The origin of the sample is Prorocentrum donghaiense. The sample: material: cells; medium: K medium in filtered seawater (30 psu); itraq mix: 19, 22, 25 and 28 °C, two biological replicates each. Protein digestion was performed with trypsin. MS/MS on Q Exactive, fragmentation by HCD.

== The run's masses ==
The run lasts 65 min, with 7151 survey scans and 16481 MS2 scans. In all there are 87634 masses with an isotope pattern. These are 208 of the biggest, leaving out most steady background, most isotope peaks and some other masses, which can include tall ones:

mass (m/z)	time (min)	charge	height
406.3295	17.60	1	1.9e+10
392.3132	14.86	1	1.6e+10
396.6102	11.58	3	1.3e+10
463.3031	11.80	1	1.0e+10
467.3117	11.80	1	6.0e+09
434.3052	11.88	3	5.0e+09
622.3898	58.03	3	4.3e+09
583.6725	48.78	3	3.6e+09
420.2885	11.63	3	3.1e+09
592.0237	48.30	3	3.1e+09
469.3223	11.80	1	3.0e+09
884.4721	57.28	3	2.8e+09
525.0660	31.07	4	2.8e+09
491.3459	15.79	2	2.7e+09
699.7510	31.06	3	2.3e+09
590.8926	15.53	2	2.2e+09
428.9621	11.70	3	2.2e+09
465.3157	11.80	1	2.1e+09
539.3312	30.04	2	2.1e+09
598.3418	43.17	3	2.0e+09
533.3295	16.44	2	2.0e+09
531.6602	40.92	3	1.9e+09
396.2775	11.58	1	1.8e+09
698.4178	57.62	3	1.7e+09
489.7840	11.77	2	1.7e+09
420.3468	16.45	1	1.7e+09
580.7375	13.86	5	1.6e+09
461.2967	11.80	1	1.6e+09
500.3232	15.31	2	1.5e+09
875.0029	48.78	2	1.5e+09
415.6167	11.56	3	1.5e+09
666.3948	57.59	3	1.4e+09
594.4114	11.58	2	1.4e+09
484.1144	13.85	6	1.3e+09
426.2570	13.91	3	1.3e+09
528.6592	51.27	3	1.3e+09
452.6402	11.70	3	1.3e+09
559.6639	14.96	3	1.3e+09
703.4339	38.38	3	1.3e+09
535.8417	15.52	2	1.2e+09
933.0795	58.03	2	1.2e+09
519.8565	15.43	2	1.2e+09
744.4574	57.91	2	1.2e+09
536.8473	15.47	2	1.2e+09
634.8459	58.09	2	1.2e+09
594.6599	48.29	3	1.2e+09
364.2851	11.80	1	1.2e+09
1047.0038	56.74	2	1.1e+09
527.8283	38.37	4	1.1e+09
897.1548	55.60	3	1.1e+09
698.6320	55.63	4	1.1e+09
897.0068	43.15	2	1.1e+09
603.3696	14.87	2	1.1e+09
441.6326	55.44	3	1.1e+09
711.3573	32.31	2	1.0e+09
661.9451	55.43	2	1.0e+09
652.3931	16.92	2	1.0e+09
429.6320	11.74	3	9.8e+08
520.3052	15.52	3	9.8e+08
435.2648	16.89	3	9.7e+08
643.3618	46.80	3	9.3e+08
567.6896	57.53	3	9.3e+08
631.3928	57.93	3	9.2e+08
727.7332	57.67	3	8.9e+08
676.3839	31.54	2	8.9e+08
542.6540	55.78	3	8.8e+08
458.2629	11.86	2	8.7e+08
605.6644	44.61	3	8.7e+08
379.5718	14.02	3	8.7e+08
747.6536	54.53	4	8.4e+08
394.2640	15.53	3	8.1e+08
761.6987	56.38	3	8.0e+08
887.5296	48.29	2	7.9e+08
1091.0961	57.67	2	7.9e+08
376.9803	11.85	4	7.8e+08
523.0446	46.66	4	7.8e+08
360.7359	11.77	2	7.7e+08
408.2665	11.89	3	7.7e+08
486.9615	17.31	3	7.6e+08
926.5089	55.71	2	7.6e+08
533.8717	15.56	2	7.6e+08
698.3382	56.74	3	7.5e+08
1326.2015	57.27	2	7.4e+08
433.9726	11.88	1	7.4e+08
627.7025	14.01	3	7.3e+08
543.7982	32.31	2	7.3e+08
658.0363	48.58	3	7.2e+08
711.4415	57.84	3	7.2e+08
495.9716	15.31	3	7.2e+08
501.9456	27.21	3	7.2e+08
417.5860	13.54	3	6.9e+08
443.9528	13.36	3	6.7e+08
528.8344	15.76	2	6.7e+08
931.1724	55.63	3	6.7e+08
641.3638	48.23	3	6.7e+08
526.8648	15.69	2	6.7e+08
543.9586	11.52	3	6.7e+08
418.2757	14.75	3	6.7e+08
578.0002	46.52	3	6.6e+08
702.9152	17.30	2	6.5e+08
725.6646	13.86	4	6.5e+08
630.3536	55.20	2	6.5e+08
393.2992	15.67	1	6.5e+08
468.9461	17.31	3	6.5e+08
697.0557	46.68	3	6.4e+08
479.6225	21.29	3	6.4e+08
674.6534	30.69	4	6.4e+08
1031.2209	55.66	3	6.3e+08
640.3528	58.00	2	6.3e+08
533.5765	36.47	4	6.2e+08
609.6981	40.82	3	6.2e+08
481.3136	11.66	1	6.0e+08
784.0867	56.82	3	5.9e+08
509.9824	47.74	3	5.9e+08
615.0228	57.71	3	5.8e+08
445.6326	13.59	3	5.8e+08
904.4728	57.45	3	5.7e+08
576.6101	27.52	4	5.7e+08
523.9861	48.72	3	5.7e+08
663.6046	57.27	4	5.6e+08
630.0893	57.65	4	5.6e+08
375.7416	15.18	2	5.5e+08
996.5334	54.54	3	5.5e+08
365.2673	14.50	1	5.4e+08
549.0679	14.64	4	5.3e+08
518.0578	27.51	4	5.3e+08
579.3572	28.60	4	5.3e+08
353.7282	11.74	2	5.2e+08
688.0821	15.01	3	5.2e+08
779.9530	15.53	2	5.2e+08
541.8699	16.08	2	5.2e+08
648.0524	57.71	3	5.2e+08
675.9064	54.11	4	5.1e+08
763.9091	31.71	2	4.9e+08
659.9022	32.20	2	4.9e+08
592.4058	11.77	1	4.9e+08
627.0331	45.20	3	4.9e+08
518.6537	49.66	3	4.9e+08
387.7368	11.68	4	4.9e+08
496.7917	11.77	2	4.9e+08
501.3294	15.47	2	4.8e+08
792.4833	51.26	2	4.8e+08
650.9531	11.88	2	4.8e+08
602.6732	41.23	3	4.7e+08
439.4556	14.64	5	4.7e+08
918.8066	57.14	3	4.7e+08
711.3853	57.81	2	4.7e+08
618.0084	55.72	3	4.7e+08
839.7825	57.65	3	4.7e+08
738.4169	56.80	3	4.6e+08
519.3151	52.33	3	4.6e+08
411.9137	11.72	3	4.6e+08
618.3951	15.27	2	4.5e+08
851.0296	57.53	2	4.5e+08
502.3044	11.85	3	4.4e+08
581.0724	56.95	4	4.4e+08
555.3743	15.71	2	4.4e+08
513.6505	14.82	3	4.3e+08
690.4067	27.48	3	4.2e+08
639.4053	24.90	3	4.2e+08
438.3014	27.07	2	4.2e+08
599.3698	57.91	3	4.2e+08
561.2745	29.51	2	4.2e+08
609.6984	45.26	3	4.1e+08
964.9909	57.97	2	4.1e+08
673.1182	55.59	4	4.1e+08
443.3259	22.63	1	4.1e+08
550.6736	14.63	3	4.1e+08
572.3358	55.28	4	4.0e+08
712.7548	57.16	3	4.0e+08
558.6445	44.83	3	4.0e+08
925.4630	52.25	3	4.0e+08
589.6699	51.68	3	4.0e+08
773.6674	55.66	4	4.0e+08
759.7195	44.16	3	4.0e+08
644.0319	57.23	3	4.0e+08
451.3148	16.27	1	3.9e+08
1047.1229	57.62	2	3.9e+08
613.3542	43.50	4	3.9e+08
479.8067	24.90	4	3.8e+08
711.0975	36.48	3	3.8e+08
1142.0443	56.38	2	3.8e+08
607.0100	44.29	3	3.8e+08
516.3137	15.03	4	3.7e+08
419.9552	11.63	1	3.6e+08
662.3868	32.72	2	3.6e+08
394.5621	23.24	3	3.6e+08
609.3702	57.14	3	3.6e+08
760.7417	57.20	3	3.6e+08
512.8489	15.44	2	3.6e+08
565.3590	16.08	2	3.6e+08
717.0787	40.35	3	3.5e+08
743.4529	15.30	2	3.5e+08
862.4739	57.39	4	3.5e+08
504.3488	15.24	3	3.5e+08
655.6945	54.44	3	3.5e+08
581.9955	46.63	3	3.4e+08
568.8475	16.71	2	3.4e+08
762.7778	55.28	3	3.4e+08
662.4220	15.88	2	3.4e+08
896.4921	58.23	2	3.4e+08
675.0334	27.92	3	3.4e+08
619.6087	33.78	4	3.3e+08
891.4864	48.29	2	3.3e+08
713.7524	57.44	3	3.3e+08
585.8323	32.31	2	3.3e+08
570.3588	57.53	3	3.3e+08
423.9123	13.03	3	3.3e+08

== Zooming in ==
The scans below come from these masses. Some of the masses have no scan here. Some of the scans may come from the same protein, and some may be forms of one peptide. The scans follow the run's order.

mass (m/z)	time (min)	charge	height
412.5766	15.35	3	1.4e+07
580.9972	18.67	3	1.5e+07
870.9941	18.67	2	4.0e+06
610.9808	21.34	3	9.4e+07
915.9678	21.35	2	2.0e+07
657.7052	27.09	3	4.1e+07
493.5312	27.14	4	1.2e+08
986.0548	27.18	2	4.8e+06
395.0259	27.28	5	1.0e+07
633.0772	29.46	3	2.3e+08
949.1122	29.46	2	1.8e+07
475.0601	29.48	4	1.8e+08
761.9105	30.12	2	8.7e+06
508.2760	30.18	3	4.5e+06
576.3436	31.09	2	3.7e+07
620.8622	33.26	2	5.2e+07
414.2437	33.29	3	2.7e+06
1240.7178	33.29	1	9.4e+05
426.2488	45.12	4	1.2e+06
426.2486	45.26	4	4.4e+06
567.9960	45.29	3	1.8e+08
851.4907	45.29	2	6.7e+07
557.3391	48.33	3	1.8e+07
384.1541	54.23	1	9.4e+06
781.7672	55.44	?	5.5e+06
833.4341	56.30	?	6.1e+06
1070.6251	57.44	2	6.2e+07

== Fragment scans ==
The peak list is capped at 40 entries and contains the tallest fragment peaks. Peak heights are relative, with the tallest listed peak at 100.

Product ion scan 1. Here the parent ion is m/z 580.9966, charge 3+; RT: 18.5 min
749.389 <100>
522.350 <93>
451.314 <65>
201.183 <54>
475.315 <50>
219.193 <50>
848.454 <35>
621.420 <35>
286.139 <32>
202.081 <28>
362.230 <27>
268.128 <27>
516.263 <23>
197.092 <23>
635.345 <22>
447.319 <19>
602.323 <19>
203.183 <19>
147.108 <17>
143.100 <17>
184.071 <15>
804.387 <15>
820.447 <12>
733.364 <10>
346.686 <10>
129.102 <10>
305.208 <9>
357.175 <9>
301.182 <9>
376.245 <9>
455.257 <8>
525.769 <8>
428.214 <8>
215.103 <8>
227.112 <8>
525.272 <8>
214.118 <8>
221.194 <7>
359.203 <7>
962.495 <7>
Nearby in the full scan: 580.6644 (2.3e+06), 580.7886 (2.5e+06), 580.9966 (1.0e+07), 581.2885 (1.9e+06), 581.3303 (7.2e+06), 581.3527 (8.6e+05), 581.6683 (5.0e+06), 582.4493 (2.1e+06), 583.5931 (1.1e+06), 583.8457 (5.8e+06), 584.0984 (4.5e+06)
Assigned peaks:
451.314	y1
522.350	y2
621.420	y3
362.230	b1
475.315	b2
635.345	b3
749.389	b5
848.454	b6
962.495	b7
447.319	a2
184.071	int(NS-H2O)
202.081	int(NS)
214.118	int(VN)
305.208	cleaved tag
Best candidate: (itraq8)-GLC(cam)GGVNSAVAK(itraq8)
How sure: 0.90
Could also be: -

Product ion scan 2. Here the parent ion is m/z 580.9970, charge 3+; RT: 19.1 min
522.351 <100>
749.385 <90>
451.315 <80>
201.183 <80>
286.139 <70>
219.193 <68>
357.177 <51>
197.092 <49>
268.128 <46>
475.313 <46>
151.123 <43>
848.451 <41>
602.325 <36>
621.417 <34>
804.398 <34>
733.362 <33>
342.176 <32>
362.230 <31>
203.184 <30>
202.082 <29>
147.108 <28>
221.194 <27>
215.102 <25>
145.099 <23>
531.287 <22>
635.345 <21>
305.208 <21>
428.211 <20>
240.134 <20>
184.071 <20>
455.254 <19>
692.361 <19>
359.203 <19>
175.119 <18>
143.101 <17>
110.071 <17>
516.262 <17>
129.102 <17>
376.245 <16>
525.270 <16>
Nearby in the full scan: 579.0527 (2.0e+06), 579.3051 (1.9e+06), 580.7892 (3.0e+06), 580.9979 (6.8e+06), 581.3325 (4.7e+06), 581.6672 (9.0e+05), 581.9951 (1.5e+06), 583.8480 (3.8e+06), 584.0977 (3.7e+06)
Same precursor as scan 1. Shared peaks include that scan's b1, b2, b3, b5, b6, y1, y2 and y3.
Assigned peaks:
451.315	y1
522.351	y2
621.417	y3
362.230	b1
475.313	b2
635.345	b3
692.361	b4
749.385	b5
848.451	b6
305.208	cleaved tag
Best candidate: (itraq8)-GLC(cam)GGVNSAVAK(itraq8)
How sure: 0.99
Could also be: -

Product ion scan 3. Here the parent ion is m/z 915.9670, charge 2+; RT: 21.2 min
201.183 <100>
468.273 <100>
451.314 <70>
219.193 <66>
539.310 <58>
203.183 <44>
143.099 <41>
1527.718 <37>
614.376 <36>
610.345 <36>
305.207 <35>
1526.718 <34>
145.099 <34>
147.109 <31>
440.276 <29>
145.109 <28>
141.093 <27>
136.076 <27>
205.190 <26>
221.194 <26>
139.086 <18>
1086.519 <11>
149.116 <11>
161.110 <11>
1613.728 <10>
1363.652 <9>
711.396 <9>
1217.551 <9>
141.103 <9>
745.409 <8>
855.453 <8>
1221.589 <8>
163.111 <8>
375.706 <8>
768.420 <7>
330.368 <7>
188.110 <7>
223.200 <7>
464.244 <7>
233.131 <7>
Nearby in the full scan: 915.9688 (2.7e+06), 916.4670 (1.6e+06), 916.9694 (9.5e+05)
Assigned peaks:
451.314	y1
614.376	y2
745.409	y3
1221.589	y8
1363.652	y10
468.273	b1
539.310	b2
610.345	b3
711.396	b4
768.420	b5
855.453	b6
1086.519	b8
1217.551	b9
440.276	a1
136.076	immonium Y
Best candidate: (itraq8)-YAATGSC(cam)AMYK(itraq8)
How sure: 0.99
Could also be: -

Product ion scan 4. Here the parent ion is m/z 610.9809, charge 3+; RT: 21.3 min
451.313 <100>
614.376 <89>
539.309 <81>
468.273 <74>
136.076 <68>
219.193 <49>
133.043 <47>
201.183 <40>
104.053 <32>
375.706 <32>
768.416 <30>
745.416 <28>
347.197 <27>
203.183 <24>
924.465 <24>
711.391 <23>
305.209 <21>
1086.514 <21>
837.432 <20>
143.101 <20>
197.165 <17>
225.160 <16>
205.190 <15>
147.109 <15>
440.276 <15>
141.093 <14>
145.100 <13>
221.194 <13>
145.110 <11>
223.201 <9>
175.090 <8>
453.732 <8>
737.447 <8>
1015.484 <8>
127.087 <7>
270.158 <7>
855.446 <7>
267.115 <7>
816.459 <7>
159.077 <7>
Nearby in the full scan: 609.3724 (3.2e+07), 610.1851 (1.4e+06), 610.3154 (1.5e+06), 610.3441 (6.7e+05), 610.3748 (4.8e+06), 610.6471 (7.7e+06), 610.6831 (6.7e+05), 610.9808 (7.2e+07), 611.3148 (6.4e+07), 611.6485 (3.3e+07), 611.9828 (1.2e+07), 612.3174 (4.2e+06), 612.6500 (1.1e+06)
The same neutral mass as scan 3, in a different charge state and at about the same time. Recurring here: that scan's b2, b4, b5, b6, b8, y1, y2 and y3.
Assigned peaks:
451.313	y1
614.376	y2
745.416	y3
816.459	y4
468.273	b1
539.309	b2
711.391	b4
768.416	b5
855.446	b6
1015.484	b7
1086.514	b8
837.432	b6-H2O
440.276	a1
159.077	int(TG)
104.053	immonium M
133.043	immonium C(cam)
136.076	immonium Y
305.209	cleaved tag
Best candidate: (itraq8)-YAATGSC(cam)AMYK(itraq8)
How sure: 0.99
Could also be: -

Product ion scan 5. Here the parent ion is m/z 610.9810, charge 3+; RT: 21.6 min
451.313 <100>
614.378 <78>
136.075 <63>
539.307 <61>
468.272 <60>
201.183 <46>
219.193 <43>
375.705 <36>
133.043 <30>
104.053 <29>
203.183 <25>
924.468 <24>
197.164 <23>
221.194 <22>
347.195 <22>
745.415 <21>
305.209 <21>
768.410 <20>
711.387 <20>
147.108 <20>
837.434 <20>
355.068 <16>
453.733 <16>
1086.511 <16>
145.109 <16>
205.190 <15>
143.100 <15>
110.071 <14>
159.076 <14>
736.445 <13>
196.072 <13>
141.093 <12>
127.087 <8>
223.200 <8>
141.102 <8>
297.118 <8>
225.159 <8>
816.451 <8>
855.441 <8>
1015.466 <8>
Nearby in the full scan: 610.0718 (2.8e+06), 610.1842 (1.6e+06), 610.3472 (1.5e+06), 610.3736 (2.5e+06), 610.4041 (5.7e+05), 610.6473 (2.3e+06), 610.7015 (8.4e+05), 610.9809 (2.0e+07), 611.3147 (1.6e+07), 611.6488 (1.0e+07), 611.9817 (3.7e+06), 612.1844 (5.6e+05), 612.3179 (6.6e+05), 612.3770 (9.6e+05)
Same precursor as scan 4 and at about the same time. The peaks in common include scan 4's b5, b6, b7, b8, y1, y2, y3 and y4.
Assigned peaks:
451.313	y1
614.378	y2
745.415	y3
816.451	y4
468.272	b1
539.307	b2
711.387	b4
768.410	b5
855.441	b6
1015.466	b7
1086.511	b8
837.434	b6-H2O
159.076	int(TG)
104.053	immonium M
133.043	immonium C(cam)
136.075	immonium Y
305.209	cleaved tag
Best candidate: (itraq8)-YAATGSC(cam)AMYK(itraq8)
How sure: 0.99
Could also be: -

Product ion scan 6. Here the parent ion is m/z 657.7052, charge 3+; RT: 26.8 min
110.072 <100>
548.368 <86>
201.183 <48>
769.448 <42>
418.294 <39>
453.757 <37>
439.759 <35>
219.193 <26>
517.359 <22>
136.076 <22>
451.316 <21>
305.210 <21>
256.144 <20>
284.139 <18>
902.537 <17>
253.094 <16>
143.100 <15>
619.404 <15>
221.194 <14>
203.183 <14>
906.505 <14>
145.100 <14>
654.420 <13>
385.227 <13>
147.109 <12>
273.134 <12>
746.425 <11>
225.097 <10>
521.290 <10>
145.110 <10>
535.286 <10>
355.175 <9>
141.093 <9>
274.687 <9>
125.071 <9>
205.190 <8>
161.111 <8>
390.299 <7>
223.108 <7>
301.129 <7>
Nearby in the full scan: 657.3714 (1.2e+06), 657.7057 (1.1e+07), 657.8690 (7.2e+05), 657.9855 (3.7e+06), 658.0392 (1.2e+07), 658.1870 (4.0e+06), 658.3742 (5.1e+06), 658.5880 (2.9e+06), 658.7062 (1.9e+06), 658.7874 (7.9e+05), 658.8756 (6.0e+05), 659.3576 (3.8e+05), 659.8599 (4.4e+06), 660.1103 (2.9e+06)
Assigned peaks:
451.316	y1
548.368	y2
274.687	y2++
619.404	y3
902.537	y5
418.294	b1
517.359	b2
654.420	b3
769.448	b4
385.227	b4++
906.505	b5
453.757	b5++
535.286	b6++
390.299	a1
225.097	int(HD-CO)
253.094	int(HD)
256.144	int(PW-CO)
273.134	int(HY-CO)
284.139	int(PW)
301.129	int(HY)
355.175	int(PWA)
110.072	immonium H
136.076	immonium Y
305.210	cleaved tag
Best candidate: (itraq8)-IVHDHYPWAPK(itraq8)
How sure: 0.99
Could also be: -

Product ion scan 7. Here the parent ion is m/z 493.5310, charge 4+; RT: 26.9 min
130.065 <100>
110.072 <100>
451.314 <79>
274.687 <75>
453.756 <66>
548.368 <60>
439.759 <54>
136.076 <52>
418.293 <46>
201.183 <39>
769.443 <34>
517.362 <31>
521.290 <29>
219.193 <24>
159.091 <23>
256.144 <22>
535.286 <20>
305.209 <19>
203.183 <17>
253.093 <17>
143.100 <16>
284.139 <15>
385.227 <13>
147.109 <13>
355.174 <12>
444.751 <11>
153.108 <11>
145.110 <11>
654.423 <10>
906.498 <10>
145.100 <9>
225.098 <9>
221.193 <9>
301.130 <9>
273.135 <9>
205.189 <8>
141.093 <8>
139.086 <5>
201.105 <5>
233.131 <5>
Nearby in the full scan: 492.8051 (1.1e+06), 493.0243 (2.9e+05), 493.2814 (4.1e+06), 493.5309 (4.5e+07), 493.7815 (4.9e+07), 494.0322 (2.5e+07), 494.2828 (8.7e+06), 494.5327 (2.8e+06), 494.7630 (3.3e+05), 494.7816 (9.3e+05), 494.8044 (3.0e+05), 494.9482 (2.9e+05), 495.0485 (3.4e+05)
The same neutral mass as scan 6, at another charge and at about the same time. Shared peaks include that scan's b4, b4++, b5, b5++, b6++, y1, y2 and y2++.
Assigned peaks:
451.314	y1
548.368	y2
274.687	y2++
418.293	b1
517.362	b2
654.423	b3
769.443	b4
385.227	b4++
906.498	b5
453.756	b5++
535.286	b6++
444.751	b5-H2O++
225.098	int(HD-CO)
253.093	int(HD)
256.144	int(PW-CO)
273.135	int(HY-CO)
284.139	int(PW)
301.130	int(HY)
355.174	int(PWA)
110.072	immonium H
136.076	immonium Y
159.091	immonium W
305.209	cleaved tag
Best candidate: (itraq8)-IVHDHYPWAPK(itraq8)
How sure: 0.99
Could also be: -

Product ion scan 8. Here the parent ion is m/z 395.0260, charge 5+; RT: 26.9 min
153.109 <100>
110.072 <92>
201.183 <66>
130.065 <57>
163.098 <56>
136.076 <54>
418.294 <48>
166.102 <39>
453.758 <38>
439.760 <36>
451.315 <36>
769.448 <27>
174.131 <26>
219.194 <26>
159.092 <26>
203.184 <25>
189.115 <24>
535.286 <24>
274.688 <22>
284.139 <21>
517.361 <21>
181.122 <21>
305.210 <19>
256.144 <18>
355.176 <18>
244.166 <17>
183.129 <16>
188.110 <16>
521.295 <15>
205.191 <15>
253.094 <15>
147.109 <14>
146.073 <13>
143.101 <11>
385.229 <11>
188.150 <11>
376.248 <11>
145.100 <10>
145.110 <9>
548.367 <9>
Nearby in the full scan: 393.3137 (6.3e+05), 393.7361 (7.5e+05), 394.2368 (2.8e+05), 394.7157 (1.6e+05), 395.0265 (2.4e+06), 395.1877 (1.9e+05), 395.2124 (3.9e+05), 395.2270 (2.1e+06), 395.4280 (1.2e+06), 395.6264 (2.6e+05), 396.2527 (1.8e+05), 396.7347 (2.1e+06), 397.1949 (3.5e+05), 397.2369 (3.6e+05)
Same neutral mass as scan 6, at another charge and at about the same time. The peaks in common include scan 6's b2, b4, b4++, b5++, b6++, y1, y2 and y2++.
Assigned peaks:
451.315	y1
548.367	y2
274.688	y2++
418.294	b1
517.361	b2
769.448	b4
385.229	b4++
453.758	b5++
535.286	b6++
355.176	int(PWA)
110.072	immonium H
136.076	immonium Y
159.092	immonium W
305.210	cleaved tag
Best candidate: (itraq8)-IVHDHYPWAPK(itraq8)
How sure: 0.99
Could also be: -

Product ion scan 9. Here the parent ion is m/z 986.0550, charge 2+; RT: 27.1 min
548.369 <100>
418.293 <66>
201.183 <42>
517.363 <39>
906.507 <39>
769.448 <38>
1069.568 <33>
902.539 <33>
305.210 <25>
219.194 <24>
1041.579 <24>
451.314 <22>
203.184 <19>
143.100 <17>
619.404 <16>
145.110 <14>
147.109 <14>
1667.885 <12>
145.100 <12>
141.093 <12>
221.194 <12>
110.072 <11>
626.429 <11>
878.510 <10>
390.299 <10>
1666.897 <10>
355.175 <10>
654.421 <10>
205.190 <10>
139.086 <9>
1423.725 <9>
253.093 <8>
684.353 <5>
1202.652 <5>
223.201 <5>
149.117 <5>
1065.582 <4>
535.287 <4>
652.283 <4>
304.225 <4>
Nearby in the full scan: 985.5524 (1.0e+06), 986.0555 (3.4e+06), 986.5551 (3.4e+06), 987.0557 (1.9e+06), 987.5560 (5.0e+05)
Same neutral mass as scan 7, in a different charge state and at about the same time. Shared peaks include scan 7's b1, b2, b3, b4, b5, b6++, y1 and y2.
Assigned peaks:
451.314	y1
548.369	y2
619.404	y3
902.539	y5
1202.652	y7
418.293	b1
517.363	b2
654.421	b3
769.448	b4
906.507	b5
1069.568	b6
535.287	b6++
1423.725	b9
390.299	a1
626.429	a3
878.510	a5
1041.579	a6
253.093	int(HD)
355.175	int(PWA)
110.072	immonium H
305.210	cleaved tag
Best candidate: (itraq8)-IVHDHYPWAPK(itraq8)
How sure: 0.99
Could also be: -

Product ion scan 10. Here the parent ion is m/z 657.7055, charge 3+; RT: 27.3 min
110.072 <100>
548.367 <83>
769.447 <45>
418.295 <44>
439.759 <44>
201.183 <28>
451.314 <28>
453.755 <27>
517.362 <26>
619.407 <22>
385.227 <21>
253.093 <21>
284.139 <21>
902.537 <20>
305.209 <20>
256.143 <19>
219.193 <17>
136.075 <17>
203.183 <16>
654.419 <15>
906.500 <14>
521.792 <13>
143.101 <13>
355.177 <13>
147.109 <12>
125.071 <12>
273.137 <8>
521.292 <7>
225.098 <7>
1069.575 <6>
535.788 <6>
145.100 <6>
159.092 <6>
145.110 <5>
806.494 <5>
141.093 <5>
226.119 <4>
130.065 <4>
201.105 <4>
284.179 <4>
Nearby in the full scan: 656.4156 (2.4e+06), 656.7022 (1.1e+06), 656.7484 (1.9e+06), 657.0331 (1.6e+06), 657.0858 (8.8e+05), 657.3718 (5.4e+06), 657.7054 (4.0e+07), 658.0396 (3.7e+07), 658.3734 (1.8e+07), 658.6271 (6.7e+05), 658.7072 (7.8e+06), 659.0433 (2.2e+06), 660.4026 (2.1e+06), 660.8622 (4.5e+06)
The same neutral mass as scan 7, in a different charge state and at about the same time. The peaks in common include that scan's b2, b3, b4, b4++, b5, b5++, y1 and y2.
Assigned peaks:
451.314	y1
548.367	y2
619.407	y3
902.537	y5
418.295	b1
517.362	b2
654.419	b3
769.447	b4
385.227	b4++
906.500	b5
453.755	b5++
1069.575	b6
225.098	int(HD-CO)
253.093	int(HD)
256.143	int(PW-CO)
284.139	int(PW)
355.177	int(PWA)
110.072	immonium H
136.075	immonium Y
159.092	immonium W
305.209	cleaved tag
Best candidate: (itraq8)-IVHDHYPWAPK(itraq8)
How sure: 0.99
Could also be: -

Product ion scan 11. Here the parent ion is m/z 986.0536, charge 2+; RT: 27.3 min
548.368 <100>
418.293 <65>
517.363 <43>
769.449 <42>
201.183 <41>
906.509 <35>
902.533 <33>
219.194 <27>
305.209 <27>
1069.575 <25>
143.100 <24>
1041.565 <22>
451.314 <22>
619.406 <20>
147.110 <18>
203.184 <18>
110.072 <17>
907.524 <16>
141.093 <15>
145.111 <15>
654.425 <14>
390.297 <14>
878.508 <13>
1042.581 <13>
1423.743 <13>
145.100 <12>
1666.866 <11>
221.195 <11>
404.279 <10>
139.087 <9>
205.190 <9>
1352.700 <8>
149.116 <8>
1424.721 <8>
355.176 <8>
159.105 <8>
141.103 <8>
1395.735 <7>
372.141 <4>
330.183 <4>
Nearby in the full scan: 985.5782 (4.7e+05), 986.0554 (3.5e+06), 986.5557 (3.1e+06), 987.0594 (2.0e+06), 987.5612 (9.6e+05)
The same neutral mass as scan 8, in a different charge state and at about the same time. The peaks in common include scan 8's b1, b2, b4, y1 and y2.
Assigned peaks:
451.314	y1
548.368	y2
619.406	y3
902.533	y5
418.293	b1
517.363	b2
654.425	b3
769.449	b4
906.509	b5
1069.575	b6
1352.700	b8
1423.743	b9
390.297	a1
878.508	a5
1395.735	a9
355.176	int(PWA)
110.072	immonium H
305.209	cleaved tag
Best candidate: (itraq8)-IVHDHYPWAPK(itraq8)
How sure: 0.99
Could also be: -

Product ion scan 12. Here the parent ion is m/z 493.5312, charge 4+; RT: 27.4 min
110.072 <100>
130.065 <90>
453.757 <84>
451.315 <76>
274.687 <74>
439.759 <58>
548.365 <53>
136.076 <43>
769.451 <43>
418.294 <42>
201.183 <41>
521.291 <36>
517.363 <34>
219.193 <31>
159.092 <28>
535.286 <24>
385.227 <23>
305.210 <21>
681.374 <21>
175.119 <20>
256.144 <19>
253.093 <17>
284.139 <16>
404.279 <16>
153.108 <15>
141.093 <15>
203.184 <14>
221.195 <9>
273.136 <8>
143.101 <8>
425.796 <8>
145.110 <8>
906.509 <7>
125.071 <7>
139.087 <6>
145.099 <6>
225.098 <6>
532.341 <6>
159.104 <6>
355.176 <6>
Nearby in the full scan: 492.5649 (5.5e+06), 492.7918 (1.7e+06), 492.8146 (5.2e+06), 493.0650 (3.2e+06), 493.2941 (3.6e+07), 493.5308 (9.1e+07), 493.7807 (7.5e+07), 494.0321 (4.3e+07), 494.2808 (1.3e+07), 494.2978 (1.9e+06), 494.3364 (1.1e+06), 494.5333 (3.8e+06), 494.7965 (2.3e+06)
The same neutral mass as scan 9, in a different charge state and at about the same time. The peaks in common include that scan's b1, b2, b4, b5, b6++, y1 and y2.
Assigned peaks:
451.315	y1
548.365	y2
274.687	y2++
418.294	b1
517.363	b2
769.451	b4
385.227	b4++
906.509	b5
453.757	b5++
535.286	b6++
225.098	int(HD-CO)
253.093	int(HD)
256.144	int(PW-CO)
284.139	int(PW)
355.176	int(PWA)
110.072	immonium H
136.076	immonium Y
159.092	immonium W
305.210	cleaved tag
Best candidate: (itraq8)-IVHDHYPWAPK(itraq8)
How sure: 0.99
Could also be: -

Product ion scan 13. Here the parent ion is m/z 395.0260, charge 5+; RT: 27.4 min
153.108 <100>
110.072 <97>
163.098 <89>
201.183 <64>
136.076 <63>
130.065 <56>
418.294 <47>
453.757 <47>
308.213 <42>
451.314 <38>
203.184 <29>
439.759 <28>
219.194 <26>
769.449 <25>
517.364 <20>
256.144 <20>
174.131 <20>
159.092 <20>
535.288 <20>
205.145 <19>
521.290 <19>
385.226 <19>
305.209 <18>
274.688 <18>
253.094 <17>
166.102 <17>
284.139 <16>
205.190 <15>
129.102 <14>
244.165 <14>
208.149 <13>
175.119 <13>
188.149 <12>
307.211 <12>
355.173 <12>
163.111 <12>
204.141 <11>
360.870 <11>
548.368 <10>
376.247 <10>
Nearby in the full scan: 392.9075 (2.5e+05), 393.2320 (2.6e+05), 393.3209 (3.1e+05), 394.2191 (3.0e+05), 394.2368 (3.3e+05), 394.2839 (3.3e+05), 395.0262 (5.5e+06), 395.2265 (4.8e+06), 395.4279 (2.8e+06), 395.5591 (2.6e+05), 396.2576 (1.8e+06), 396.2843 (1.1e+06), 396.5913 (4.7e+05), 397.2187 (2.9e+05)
The same precursor as scan 8. Recurring here: that scan's b2, b4, b4++, b5++, b6++, y1, y2 and y2++.
Assigned peaks:
451.314	y1
548.368	y2
274.688	y2++
418.294	b1
517.364	b2
769.449	b4
385.226	b4++
453.757	b5++
535.288	b6++
355.173	int(PWA)
110.072	immonium H
136.076	immonium Y
159.092	immonium W
305.209	cleaved tag
Best candidate: (itraq8)-IVHDHYPWAPK(itraq8)
How sure: 0.99
Could also be: -

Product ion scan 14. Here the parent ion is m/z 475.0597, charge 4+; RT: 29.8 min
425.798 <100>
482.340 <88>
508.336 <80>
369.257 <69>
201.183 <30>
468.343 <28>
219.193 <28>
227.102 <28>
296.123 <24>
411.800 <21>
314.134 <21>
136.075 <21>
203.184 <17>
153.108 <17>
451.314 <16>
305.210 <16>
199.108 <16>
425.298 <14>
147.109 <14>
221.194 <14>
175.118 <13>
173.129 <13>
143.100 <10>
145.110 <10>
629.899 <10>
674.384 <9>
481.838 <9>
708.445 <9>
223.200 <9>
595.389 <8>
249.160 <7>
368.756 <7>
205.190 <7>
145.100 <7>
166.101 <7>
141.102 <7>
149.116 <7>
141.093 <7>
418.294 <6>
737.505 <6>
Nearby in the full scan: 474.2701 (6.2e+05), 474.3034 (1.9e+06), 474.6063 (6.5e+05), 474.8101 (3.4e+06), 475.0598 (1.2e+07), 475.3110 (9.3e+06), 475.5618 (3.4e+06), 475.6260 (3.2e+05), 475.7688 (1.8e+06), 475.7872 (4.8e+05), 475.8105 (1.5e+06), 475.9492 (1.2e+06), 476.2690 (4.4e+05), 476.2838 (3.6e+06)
Assigned peaks:
451.314	y1
508.336	y2
708.445	y4
737.505	b1
369.257	b1++
425.798	b2++
482.340	b3++
595.389	b5++
629.899	b6-H2O++
199.108	int(PE-CO)
227.102	int(PE)
296.123	int(PES-H2O)
314.134	int(PES)
305.210	cleaved tag
Best candidate: (itraq8)-K(itraq8)LIPESIGK(itraq8)
How sure: 0.99
Could also be: -

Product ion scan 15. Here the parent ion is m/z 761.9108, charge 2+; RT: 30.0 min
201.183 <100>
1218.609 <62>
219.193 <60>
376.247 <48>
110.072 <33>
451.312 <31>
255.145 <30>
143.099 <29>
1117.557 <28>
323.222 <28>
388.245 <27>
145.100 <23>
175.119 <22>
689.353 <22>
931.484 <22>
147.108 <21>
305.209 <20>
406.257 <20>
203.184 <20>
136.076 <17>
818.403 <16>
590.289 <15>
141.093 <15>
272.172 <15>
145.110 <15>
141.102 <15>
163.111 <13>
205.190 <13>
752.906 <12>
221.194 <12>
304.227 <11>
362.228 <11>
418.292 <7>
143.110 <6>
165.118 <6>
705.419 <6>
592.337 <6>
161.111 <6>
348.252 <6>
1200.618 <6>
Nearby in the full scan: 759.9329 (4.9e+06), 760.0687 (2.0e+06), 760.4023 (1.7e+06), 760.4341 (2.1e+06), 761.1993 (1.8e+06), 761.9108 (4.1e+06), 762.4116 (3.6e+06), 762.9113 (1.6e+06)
Assigned peaks:
175.119	y1
272.172	y2
590.289	y6
689.353	y7
818.403	y8
931.484	y9
1117.557	y10
406.257	b1
592.337	b2
705.419	b3
255.145	y2-NH3
752.906	precursor-H2O++
305.209	cleaved tag
Best candidate: (itraq8)-TWIEVSGSSPR
How sure: 0.99
Could also be: -

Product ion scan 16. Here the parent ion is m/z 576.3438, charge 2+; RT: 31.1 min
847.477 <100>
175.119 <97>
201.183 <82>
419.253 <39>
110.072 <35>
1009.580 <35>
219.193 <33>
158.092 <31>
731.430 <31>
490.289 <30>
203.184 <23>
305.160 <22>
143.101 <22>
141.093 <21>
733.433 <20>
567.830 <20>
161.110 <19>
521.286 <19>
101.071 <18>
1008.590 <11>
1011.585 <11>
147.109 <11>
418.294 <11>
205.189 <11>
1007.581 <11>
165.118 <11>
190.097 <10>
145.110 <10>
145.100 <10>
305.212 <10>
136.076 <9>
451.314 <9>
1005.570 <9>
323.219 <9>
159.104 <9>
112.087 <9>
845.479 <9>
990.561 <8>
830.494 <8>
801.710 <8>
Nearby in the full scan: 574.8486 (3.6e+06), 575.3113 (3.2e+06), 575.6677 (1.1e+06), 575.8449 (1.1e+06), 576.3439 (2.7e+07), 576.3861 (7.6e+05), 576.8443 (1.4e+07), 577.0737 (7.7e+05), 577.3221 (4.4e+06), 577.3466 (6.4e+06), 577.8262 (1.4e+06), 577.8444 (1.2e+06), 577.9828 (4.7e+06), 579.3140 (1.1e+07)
Assigned peaks:
175.119	y1
733.433	y6
419.253	b1
490.289	b2
731.430	b4
830.494	b5
158.092	y1-NH3
305.160	y2-NH3
567.830	precursor-NH3++
101.071	immonium Q
112.087	immonium R-NH3
305.212	cleaved tag
Best candidate: (itraq8)-NALQVFR
How sure: 0.98
Could also be: -

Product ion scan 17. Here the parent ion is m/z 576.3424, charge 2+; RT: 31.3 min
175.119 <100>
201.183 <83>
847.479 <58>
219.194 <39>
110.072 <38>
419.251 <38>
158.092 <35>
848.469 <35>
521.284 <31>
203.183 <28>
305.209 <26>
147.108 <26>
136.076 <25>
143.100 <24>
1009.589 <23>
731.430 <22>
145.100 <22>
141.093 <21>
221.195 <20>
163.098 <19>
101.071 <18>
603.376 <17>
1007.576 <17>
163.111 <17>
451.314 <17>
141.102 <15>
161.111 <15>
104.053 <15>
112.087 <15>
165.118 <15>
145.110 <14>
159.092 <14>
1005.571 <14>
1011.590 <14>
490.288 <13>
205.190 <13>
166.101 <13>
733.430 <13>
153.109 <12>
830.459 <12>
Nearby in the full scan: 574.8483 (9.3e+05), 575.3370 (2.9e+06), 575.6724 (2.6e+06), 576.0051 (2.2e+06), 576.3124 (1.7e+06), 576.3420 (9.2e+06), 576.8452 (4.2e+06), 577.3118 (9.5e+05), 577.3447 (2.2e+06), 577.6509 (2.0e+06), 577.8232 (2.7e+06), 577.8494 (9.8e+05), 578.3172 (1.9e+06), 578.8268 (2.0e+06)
Same precursor as scan 16 and at about the same time. Shared peaks include scan 16's b1, b2, b4, y1 and y6.
Assigned peaks:
175.119	y1
733.430	y6
419.251	b1
490.288	b2
603.376	b3
731.430	b4
158.092	y1-NH3
101.071	immonium Q
112.087	immonium R-NH3
305.209	cleaved tag
Best candidate: (itraq8)-NALQVFR
How sure: 0.98
Could also be: -

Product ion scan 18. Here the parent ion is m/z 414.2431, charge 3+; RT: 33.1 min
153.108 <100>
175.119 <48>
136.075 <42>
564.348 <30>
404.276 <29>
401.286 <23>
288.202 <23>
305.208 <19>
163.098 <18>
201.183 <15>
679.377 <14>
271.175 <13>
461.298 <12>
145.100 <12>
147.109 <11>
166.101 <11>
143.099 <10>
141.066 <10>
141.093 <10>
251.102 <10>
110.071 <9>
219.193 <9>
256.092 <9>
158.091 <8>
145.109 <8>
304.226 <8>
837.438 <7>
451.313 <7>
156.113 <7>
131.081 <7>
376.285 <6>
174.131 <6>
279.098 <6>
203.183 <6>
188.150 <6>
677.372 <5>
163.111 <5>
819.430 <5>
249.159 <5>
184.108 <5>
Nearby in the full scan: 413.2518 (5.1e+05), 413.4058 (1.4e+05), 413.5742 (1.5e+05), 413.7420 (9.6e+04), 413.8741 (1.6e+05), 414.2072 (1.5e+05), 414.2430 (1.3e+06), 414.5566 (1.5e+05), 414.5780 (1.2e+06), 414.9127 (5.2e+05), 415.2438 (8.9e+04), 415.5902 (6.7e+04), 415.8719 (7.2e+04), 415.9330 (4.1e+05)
Assigned peaks:
175.119	y1
288.202	y2
401.286	y3
564.348	y4
679.377	y5
837.438	y7
404.276	b1
461.298	b2
677.372	b4
158.091	y1-NH3
271.175	y2-NH3
819.430	y7-H2O
376.285	a1
251.102	int(DY-CO)
279.098	int(DY)
136.075	immonium Y
Best candidate: (itraq8)-VGTDYLLR
How sure: 0.99
Could also be: -

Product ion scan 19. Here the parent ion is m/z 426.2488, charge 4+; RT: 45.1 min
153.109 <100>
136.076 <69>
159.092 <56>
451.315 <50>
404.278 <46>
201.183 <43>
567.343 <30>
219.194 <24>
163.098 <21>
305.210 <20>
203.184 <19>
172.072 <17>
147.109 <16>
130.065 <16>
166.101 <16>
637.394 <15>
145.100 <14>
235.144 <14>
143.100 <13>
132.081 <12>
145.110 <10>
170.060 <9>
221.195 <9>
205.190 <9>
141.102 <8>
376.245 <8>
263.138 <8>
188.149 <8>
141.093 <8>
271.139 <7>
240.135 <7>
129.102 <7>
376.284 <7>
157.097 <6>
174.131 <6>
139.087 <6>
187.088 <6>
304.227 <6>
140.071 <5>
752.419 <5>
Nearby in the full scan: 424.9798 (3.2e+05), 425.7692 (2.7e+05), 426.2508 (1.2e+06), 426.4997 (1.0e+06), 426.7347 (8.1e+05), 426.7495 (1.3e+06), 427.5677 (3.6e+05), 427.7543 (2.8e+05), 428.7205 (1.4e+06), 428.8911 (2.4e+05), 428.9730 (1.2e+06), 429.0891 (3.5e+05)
Assigned peaks:
451.315	y1
637.394	y2
752.419	y3
404.278	b1
567.343	b2
376.284	a1
271.139	int(VGN)
136.076	immonium Y
159.092	immonium W
305.210	cleaved tag
Best candidate: (itraq8)-VYVGNLDWK(itraq8)
How sure: 0.50
Could also be: (itraq8)-VYVGNIDWK(itraq8) 0.50

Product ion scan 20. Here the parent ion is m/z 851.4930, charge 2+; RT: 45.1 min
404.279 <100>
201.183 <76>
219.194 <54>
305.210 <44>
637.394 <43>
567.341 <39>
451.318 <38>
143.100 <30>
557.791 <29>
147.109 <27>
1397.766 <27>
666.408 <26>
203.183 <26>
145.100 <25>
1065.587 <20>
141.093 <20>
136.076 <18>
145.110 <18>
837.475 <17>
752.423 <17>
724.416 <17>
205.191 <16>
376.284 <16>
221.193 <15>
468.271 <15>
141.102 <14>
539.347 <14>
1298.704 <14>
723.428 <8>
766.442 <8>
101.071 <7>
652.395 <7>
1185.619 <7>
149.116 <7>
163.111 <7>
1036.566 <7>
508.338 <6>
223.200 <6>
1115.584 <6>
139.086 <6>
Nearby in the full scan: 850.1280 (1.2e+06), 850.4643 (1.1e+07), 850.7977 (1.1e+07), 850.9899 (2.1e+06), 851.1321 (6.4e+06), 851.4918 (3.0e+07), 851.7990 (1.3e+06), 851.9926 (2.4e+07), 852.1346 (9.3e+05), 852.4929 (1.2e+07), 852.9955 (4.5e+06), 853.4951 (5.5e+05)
Assigned peaks:
451.318	y1
637.394	y2
752.423	y3
1036.566	y6
1298.704	y8
404.279	b1
567.341	b2
666.408	b3
723.428	b4
837.475	b5
1065.587	b7
376.284	a1
539.347	a2
136.076	immonium Y
305.210	cleaved tag
Best candidate: (itraq8)-VYVGNLDWK(itraq8)
How sure: 0.50
Could also be: (itraq8)-VYVGNIDWK(itraq8) 0.50

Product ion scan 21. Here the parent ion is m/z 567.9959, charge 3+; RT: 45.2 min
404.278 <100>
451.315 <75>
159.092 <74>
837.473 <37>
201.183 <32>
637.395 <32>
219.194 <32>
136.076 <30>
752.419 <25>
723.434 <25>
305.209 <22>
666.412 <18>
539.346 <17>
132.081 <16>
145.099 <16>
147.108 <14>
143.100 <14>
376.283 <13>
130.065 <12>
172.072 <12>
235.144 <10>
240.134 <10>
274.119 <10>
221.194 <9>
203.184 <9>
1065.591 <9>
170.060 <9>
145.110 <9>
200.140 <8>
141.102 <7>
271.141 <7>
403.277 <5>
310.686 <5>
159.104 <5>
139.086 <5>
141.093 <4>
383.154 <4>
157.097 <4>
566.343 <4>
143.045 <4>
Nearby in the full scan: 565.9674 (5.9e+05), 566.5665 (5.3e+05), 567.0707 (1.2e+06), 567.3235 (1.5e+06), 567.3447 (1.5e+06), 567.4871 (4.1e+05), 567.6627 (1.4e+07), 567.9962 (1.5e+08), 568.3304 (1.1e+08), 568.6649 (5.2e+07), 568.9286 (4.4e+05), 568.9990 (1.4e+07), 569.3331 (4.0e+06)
Assigned peaks:
451.315	y1
637.395	y2
752.419	y3
404.278	b1
666.412	b3
723.434	b4
837.473	b5
1065.591	b7
310.686	y2-NH3++
376.283	a1
539.346	a2
157.097	int(VG)
172.072	int(GN)
271.141	int(VGN)
136.076	immonium Y
159.092	immonium W
305.209	cleaved tag
Best candidate: (itraq8)-VYVGNLDWK(itraq8)
How sure: 0.50
Could also be: (itraq8)-VYVGNIDWK(itraq8) 0.50

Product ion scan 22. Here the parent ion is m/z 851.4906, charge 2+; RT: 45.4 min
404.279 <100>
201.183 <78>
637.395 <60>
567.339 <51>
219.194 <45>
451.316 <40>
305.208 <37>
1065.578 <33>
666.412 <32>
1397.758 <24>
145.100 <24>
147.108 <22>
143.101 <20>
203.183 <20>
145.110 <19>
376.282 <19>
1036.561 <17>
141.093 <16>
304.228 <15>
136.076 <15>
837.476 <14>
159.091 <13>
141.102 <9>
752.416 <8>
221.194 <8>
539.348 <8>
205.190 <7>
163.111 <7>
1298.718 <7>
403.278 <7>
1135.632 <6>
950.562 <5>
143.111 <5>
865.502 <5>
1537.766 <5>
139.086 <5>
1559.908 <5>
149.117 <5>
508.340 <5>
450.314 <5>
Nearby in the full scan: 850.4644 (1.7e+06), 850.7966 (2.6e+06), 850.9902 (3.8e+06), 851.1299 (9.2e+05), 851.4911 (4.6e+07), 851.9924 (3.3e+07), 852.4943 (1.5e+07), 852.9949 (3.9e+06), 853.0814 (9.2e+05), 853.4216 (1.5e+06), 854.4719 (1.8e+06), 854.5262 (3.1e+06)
Assigned peaks:
451.316	y1
637.395	y2
752.416	y3
865.502	y4
1036.561	y6
1135.632	y7
1298.718	y8
404.279	b1
567.339	b2
666.412	b3
837.476	b5
950.562	b6
1065.578	b7
376.282	a1
539.348	a2
136.076	immonium Y
159.091	immonium W
305.208	cleaved tag
Best candidate: (itraq8)-VYVGNLDWK(itraq8)
How sure: 0.50
Could also be: (itraq8)-VYVGNIDWK(itraq8) 0.50

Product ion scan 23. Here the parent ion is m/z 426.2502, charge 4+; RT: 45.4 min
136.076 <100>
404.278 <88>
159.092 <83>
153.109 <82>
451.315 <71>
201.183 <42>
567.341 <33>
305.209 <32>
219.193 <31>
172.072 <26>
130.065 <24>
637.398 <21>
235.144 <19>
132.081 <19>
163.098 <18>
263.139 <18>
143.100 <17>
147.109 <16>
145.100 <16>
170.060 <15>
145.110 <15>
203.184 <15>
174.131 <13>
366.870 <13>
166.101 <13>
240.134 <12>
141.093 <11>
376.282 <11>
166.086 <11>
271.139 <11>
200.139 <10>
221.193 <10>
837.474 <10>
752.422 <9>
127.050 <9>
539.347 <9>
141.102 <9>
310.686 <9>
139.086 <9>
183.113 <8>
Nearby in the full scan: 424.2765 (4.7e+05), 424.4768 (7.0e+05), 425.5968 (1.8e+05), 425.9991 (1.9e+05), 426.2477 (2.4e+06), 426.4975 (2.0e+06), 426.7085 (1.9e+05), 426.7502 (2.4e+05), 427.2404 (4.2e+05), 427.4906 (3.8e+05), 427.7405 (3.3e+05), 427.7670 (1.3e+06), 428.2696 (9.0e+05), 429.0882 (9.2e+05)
Assigned peaks:
451.315	y1
637.398	y2
752.422	y3
404.278	b1
567.341	b2
837.474	b5
310.686	y2-NH3++
376.282	a1
539.347	a2
172.072	int(GN)
235.144	int(YV-CO)
263.139	int(YV)
271.139	int(VGN)
136.076	immonium Y
159.092	immonium W
305.209	cleaved tag
Best candidate: (itraq8)-VYVGNLDWK(itraq8)
How sure: 0.50
Could also be: (itraq8)-VYVGNIDWK(itraq8) 0.50

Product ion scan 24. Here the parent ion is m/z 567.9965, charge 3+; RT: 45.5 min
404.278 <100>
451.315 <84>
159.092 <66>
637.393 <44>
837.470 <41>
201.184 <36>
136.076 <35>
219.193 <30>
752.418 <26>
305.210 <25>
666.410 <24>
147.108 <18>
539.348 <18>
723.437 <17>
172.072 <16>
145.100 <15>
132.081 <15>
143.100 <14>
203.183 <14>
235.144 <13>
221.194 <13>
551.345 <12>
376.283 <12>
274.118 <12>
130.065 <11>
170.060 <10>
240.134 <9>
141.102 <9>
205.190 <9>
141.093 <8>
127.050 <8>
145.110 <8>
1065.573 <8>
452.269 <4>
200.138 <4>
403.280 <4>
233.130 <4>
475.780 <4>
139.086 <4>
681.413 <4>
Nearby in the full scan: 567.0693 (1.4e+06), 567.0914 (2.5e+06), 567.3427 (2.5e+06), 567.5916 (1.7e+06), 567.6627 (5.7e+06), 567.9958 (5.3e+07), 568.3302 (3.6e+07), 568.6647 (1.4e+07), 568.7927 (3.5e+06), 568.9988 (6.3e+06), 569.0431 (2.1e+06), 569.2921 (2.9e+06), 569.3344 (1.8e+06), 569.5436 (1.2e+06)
Assigned peaks:
451.315	y1
637.393	y2
752.418	y3
404.278	b1
666.410	b3
837.470	b5
1065.573	b7
376.283	a1
539.348	a2
136.076	immonium Y
159.092	immonium W
305.210	cleaved tag
Best candidate: (itraq8)-VYVGNLDWK(itraq8)
How sure: 0.50
Could also be: (itraq8)-VYVGNIDWK(itraq8) 0.50

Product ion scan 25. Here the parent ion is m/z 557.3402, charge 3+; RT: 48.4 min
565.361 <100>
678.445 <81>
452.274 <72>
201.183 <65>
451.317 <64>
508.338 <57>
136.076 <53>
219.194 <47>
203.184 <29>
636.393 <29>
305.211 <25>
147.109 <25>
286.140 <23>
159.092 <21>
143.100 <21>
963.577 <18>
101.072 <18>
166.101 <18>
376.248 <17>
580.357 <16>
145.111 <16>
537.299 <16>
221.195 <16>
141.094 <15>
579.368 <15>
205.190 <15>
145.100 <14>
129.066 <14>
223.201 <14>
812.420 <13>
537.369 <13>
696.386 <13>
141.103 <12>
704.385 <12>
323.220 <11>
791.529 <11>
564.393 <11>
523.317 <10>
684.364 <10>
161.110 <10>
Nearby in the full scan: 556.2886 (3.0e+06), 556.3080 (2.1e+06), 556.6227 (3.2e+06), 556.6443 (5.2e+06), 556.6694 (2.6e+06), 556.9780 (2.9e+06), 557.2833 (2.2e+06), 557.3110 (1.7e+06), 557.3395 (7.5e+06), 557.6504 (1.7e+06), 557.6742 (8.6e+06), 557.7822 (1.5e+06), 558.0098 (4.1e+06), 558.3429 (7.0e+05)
Assigned peaks:
451.317	y1
508.338	y2
579.368	y3
636.393	y4
452.274	b1
565.361	b2
678.445	b3
791.529	b4
963.577	b6
537.369	a2
101.072	int(AG-CO)
129.066	int(AG)
286.140	int(IGD)
305.211	cleaved tag
Best candidate: (itraq8)-FIIIGDAGAGK(itraq8)
How sure: 0.99
Could also be: -

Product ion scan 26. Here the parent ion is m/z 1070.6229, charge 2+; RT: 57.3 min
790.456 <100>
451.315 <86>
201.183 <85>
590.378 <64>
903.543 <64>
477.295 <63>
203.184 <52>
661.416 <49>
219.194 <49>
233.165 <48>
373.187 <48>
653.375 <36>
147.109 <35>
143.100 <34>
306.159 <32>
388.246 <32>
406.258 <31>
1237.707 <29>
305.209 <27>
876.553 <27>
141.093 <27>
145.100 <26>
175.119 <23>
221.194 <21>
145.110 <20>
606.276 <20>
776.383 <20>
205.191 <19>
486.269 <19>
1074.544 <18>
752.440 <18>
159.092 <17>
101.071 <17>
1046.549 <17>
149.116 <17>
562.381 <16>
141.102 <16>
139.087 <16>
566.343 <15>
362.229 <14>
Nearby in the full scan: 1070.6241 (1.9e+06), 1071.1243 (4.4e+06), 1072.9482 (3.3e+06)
Assigned peaks:
451.315	y1
566.343	y2
653.375	y3
752.440	y4
1237.707	y8
406.258	b1
477.295	b2
590.378	b3
661.416	b4
790.456	b5
903.543	b6
562.381	a3
373.187	int(PFQ)
486.269	int(LPFQ)
101.071	immonium Q
305.209	cleaved tag
Best candidate: (itraq8)-TALAELPFQIVSDK(itraq8)
How sure: 0.99
Could also be: -

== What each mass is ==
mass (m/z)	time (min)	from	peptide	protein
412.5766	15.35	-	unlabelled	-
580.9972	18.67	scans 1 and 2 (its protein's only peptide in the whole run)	(itraq8)-GLC(cam)GGVNSAVAK(itraq8)	ATP synthase subunit gamma (A0ABN9PBA1) (rests on one peptide)
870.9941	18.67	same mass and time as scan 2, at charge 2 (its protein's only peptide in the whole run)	(itraq8)-GLC(cam)GGVNSAVAK(itraq8)	ATP synthase subunit gamma (A0ABN9PBA1) (rests on one peptide)
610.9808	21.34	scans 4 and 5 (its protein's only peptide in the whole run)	(itraq8)-YAATGSC(cam)AMYK(itraq8)	Uncharacterized protein (A0ABN9V7Q7) (rests on one peptide)
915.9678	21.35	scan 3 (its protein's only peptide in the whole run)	(itraq8)-YAATGSC(cam)AMYK(itraq8)	Uncharacterized protein (A0ABN9V7Q7) (rests on one peptide)
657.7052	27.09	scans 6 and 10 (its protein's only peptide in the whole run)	(itraq8)-IVHDHYPWAPK(itraq8)	Uncharacterized protein (A0ABN9XW87) (rests on one peptide)
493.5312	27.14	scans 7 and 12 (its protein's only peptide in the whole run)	(itraq8)-IVHDHYPWAPK(itraq8)	Uncharacterized protein (A0ABN9XW87) (rests on one peptide)
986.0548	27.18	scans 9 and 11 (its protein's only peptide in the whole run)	(itraq8)-IVHDHYPWAPK(itraq8)	Uncharacterized protein (A0ABN9XW87) (rests on one peptide)
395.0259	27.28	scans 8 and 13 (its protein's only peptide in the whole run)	(itraq8)-IVHDHYPWAPK(itraq8)	Uncharacterized protein (A0ABN9XW87) (rests on one peptide)
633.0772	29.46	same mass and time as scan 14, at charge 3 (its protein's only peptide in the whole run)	(itraq8)-K(itraq8)LIPESIGK(itraq8)	RNase H type-1 domain-containing protein (A0ABN9X5D8) (rests on one peptide)
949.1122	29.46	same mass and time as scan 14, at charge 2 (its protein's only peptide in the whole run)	(itraq8)-K(itraq8)LIPESIGK(itraq8)	RNase H type-1 domain-containing protein (A0ABN9X5D8) (rests on one peptide)
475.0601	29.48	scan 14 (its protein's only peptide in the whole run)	(itraq8)-K(itraq8)LIPESIGK(itraq8)	RNase H type-1 domain-containing protein (A0ABN9X5D8) (rests on one peptide)
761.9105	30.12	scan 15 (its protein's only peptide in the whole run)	(itraq8)-TWIEVSGSSPR	Translocon Sec61/SecY plug domain-containing protein (A0ABN9V2Q3) (rests on one peptide)
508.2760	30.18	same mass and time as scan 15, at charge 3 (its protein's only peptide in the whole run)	(itraq8)-TWIEVSGSSPR	Translocon Sec61/SecY plug domain-containing protein (A0ABN9V2Q3) (rests on one peptide)
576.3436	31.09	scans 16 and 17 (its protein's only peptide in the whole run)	(itraq8)-NALQVFR	HMG box domain-containing protein (A0ABN9X1D3) (rests on one peptide)
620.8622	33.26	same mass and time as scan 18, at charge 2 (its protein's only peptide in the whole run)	(itraq8)-VGTDYLLR	PDZ domain-containing protein (A0ABN9Q0F4) (rests on one peptide)
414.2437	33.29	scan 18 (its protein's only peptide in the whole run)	(itraq8)-VGTDYLLR	PDZ domain-containing protein (A0ABN9Q0F4) (rests on one peptide)
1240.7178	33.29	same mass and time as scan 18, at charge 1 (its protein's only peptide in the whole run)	(itraq8)-VGTDYLLR	PDZ domain-containing protein (A0ABN9Q0F4) (rests on one peptide)
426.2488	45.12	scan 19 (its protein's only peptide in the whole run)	(itraq8)-VYVGNLDWK(itraq8) (I or L uncertain)	RRM domain-containing protein (A0ABN9T526) (rests on one peptide)
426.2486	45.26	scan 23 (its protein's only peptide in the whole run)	(itraq8)-VYVGNLDWK(itraq8) (I or L uncertain)	RRM domain-containing protein (A0ABN9T526) (rests on one peptide)
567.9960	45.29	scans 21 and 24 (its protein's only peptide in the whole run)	(itraq8)-VYVGNLDWK(itraq8) (I or L uncertain)	RRM domain-containing protein (A0ABN9T526) (rests on one peptide)
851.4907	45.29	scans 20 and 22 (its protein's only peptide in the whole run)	(itraq8)-VYVGNLDWK(itraq8) (I or L uncertain)	RRM domain-containing protein (A0ABN9T526) (rests on one peptide)
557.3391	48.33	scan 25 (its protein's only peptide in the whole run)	(itraq8)-FIIIGDAGAGK(itraq8)	Ras-related protein Rab-4 (A0ABN9U3M4) (rests on one peptide)
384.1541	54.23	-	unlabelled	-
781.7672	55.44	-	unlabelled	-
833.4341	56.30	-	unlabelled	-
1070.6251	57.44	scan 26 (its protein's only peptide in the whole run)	(itraq8)-TALAELPFQIVSDK(itraq8)	Glutathione-disulfide reductase (A0ABN9WLP2) (rests on one peptide)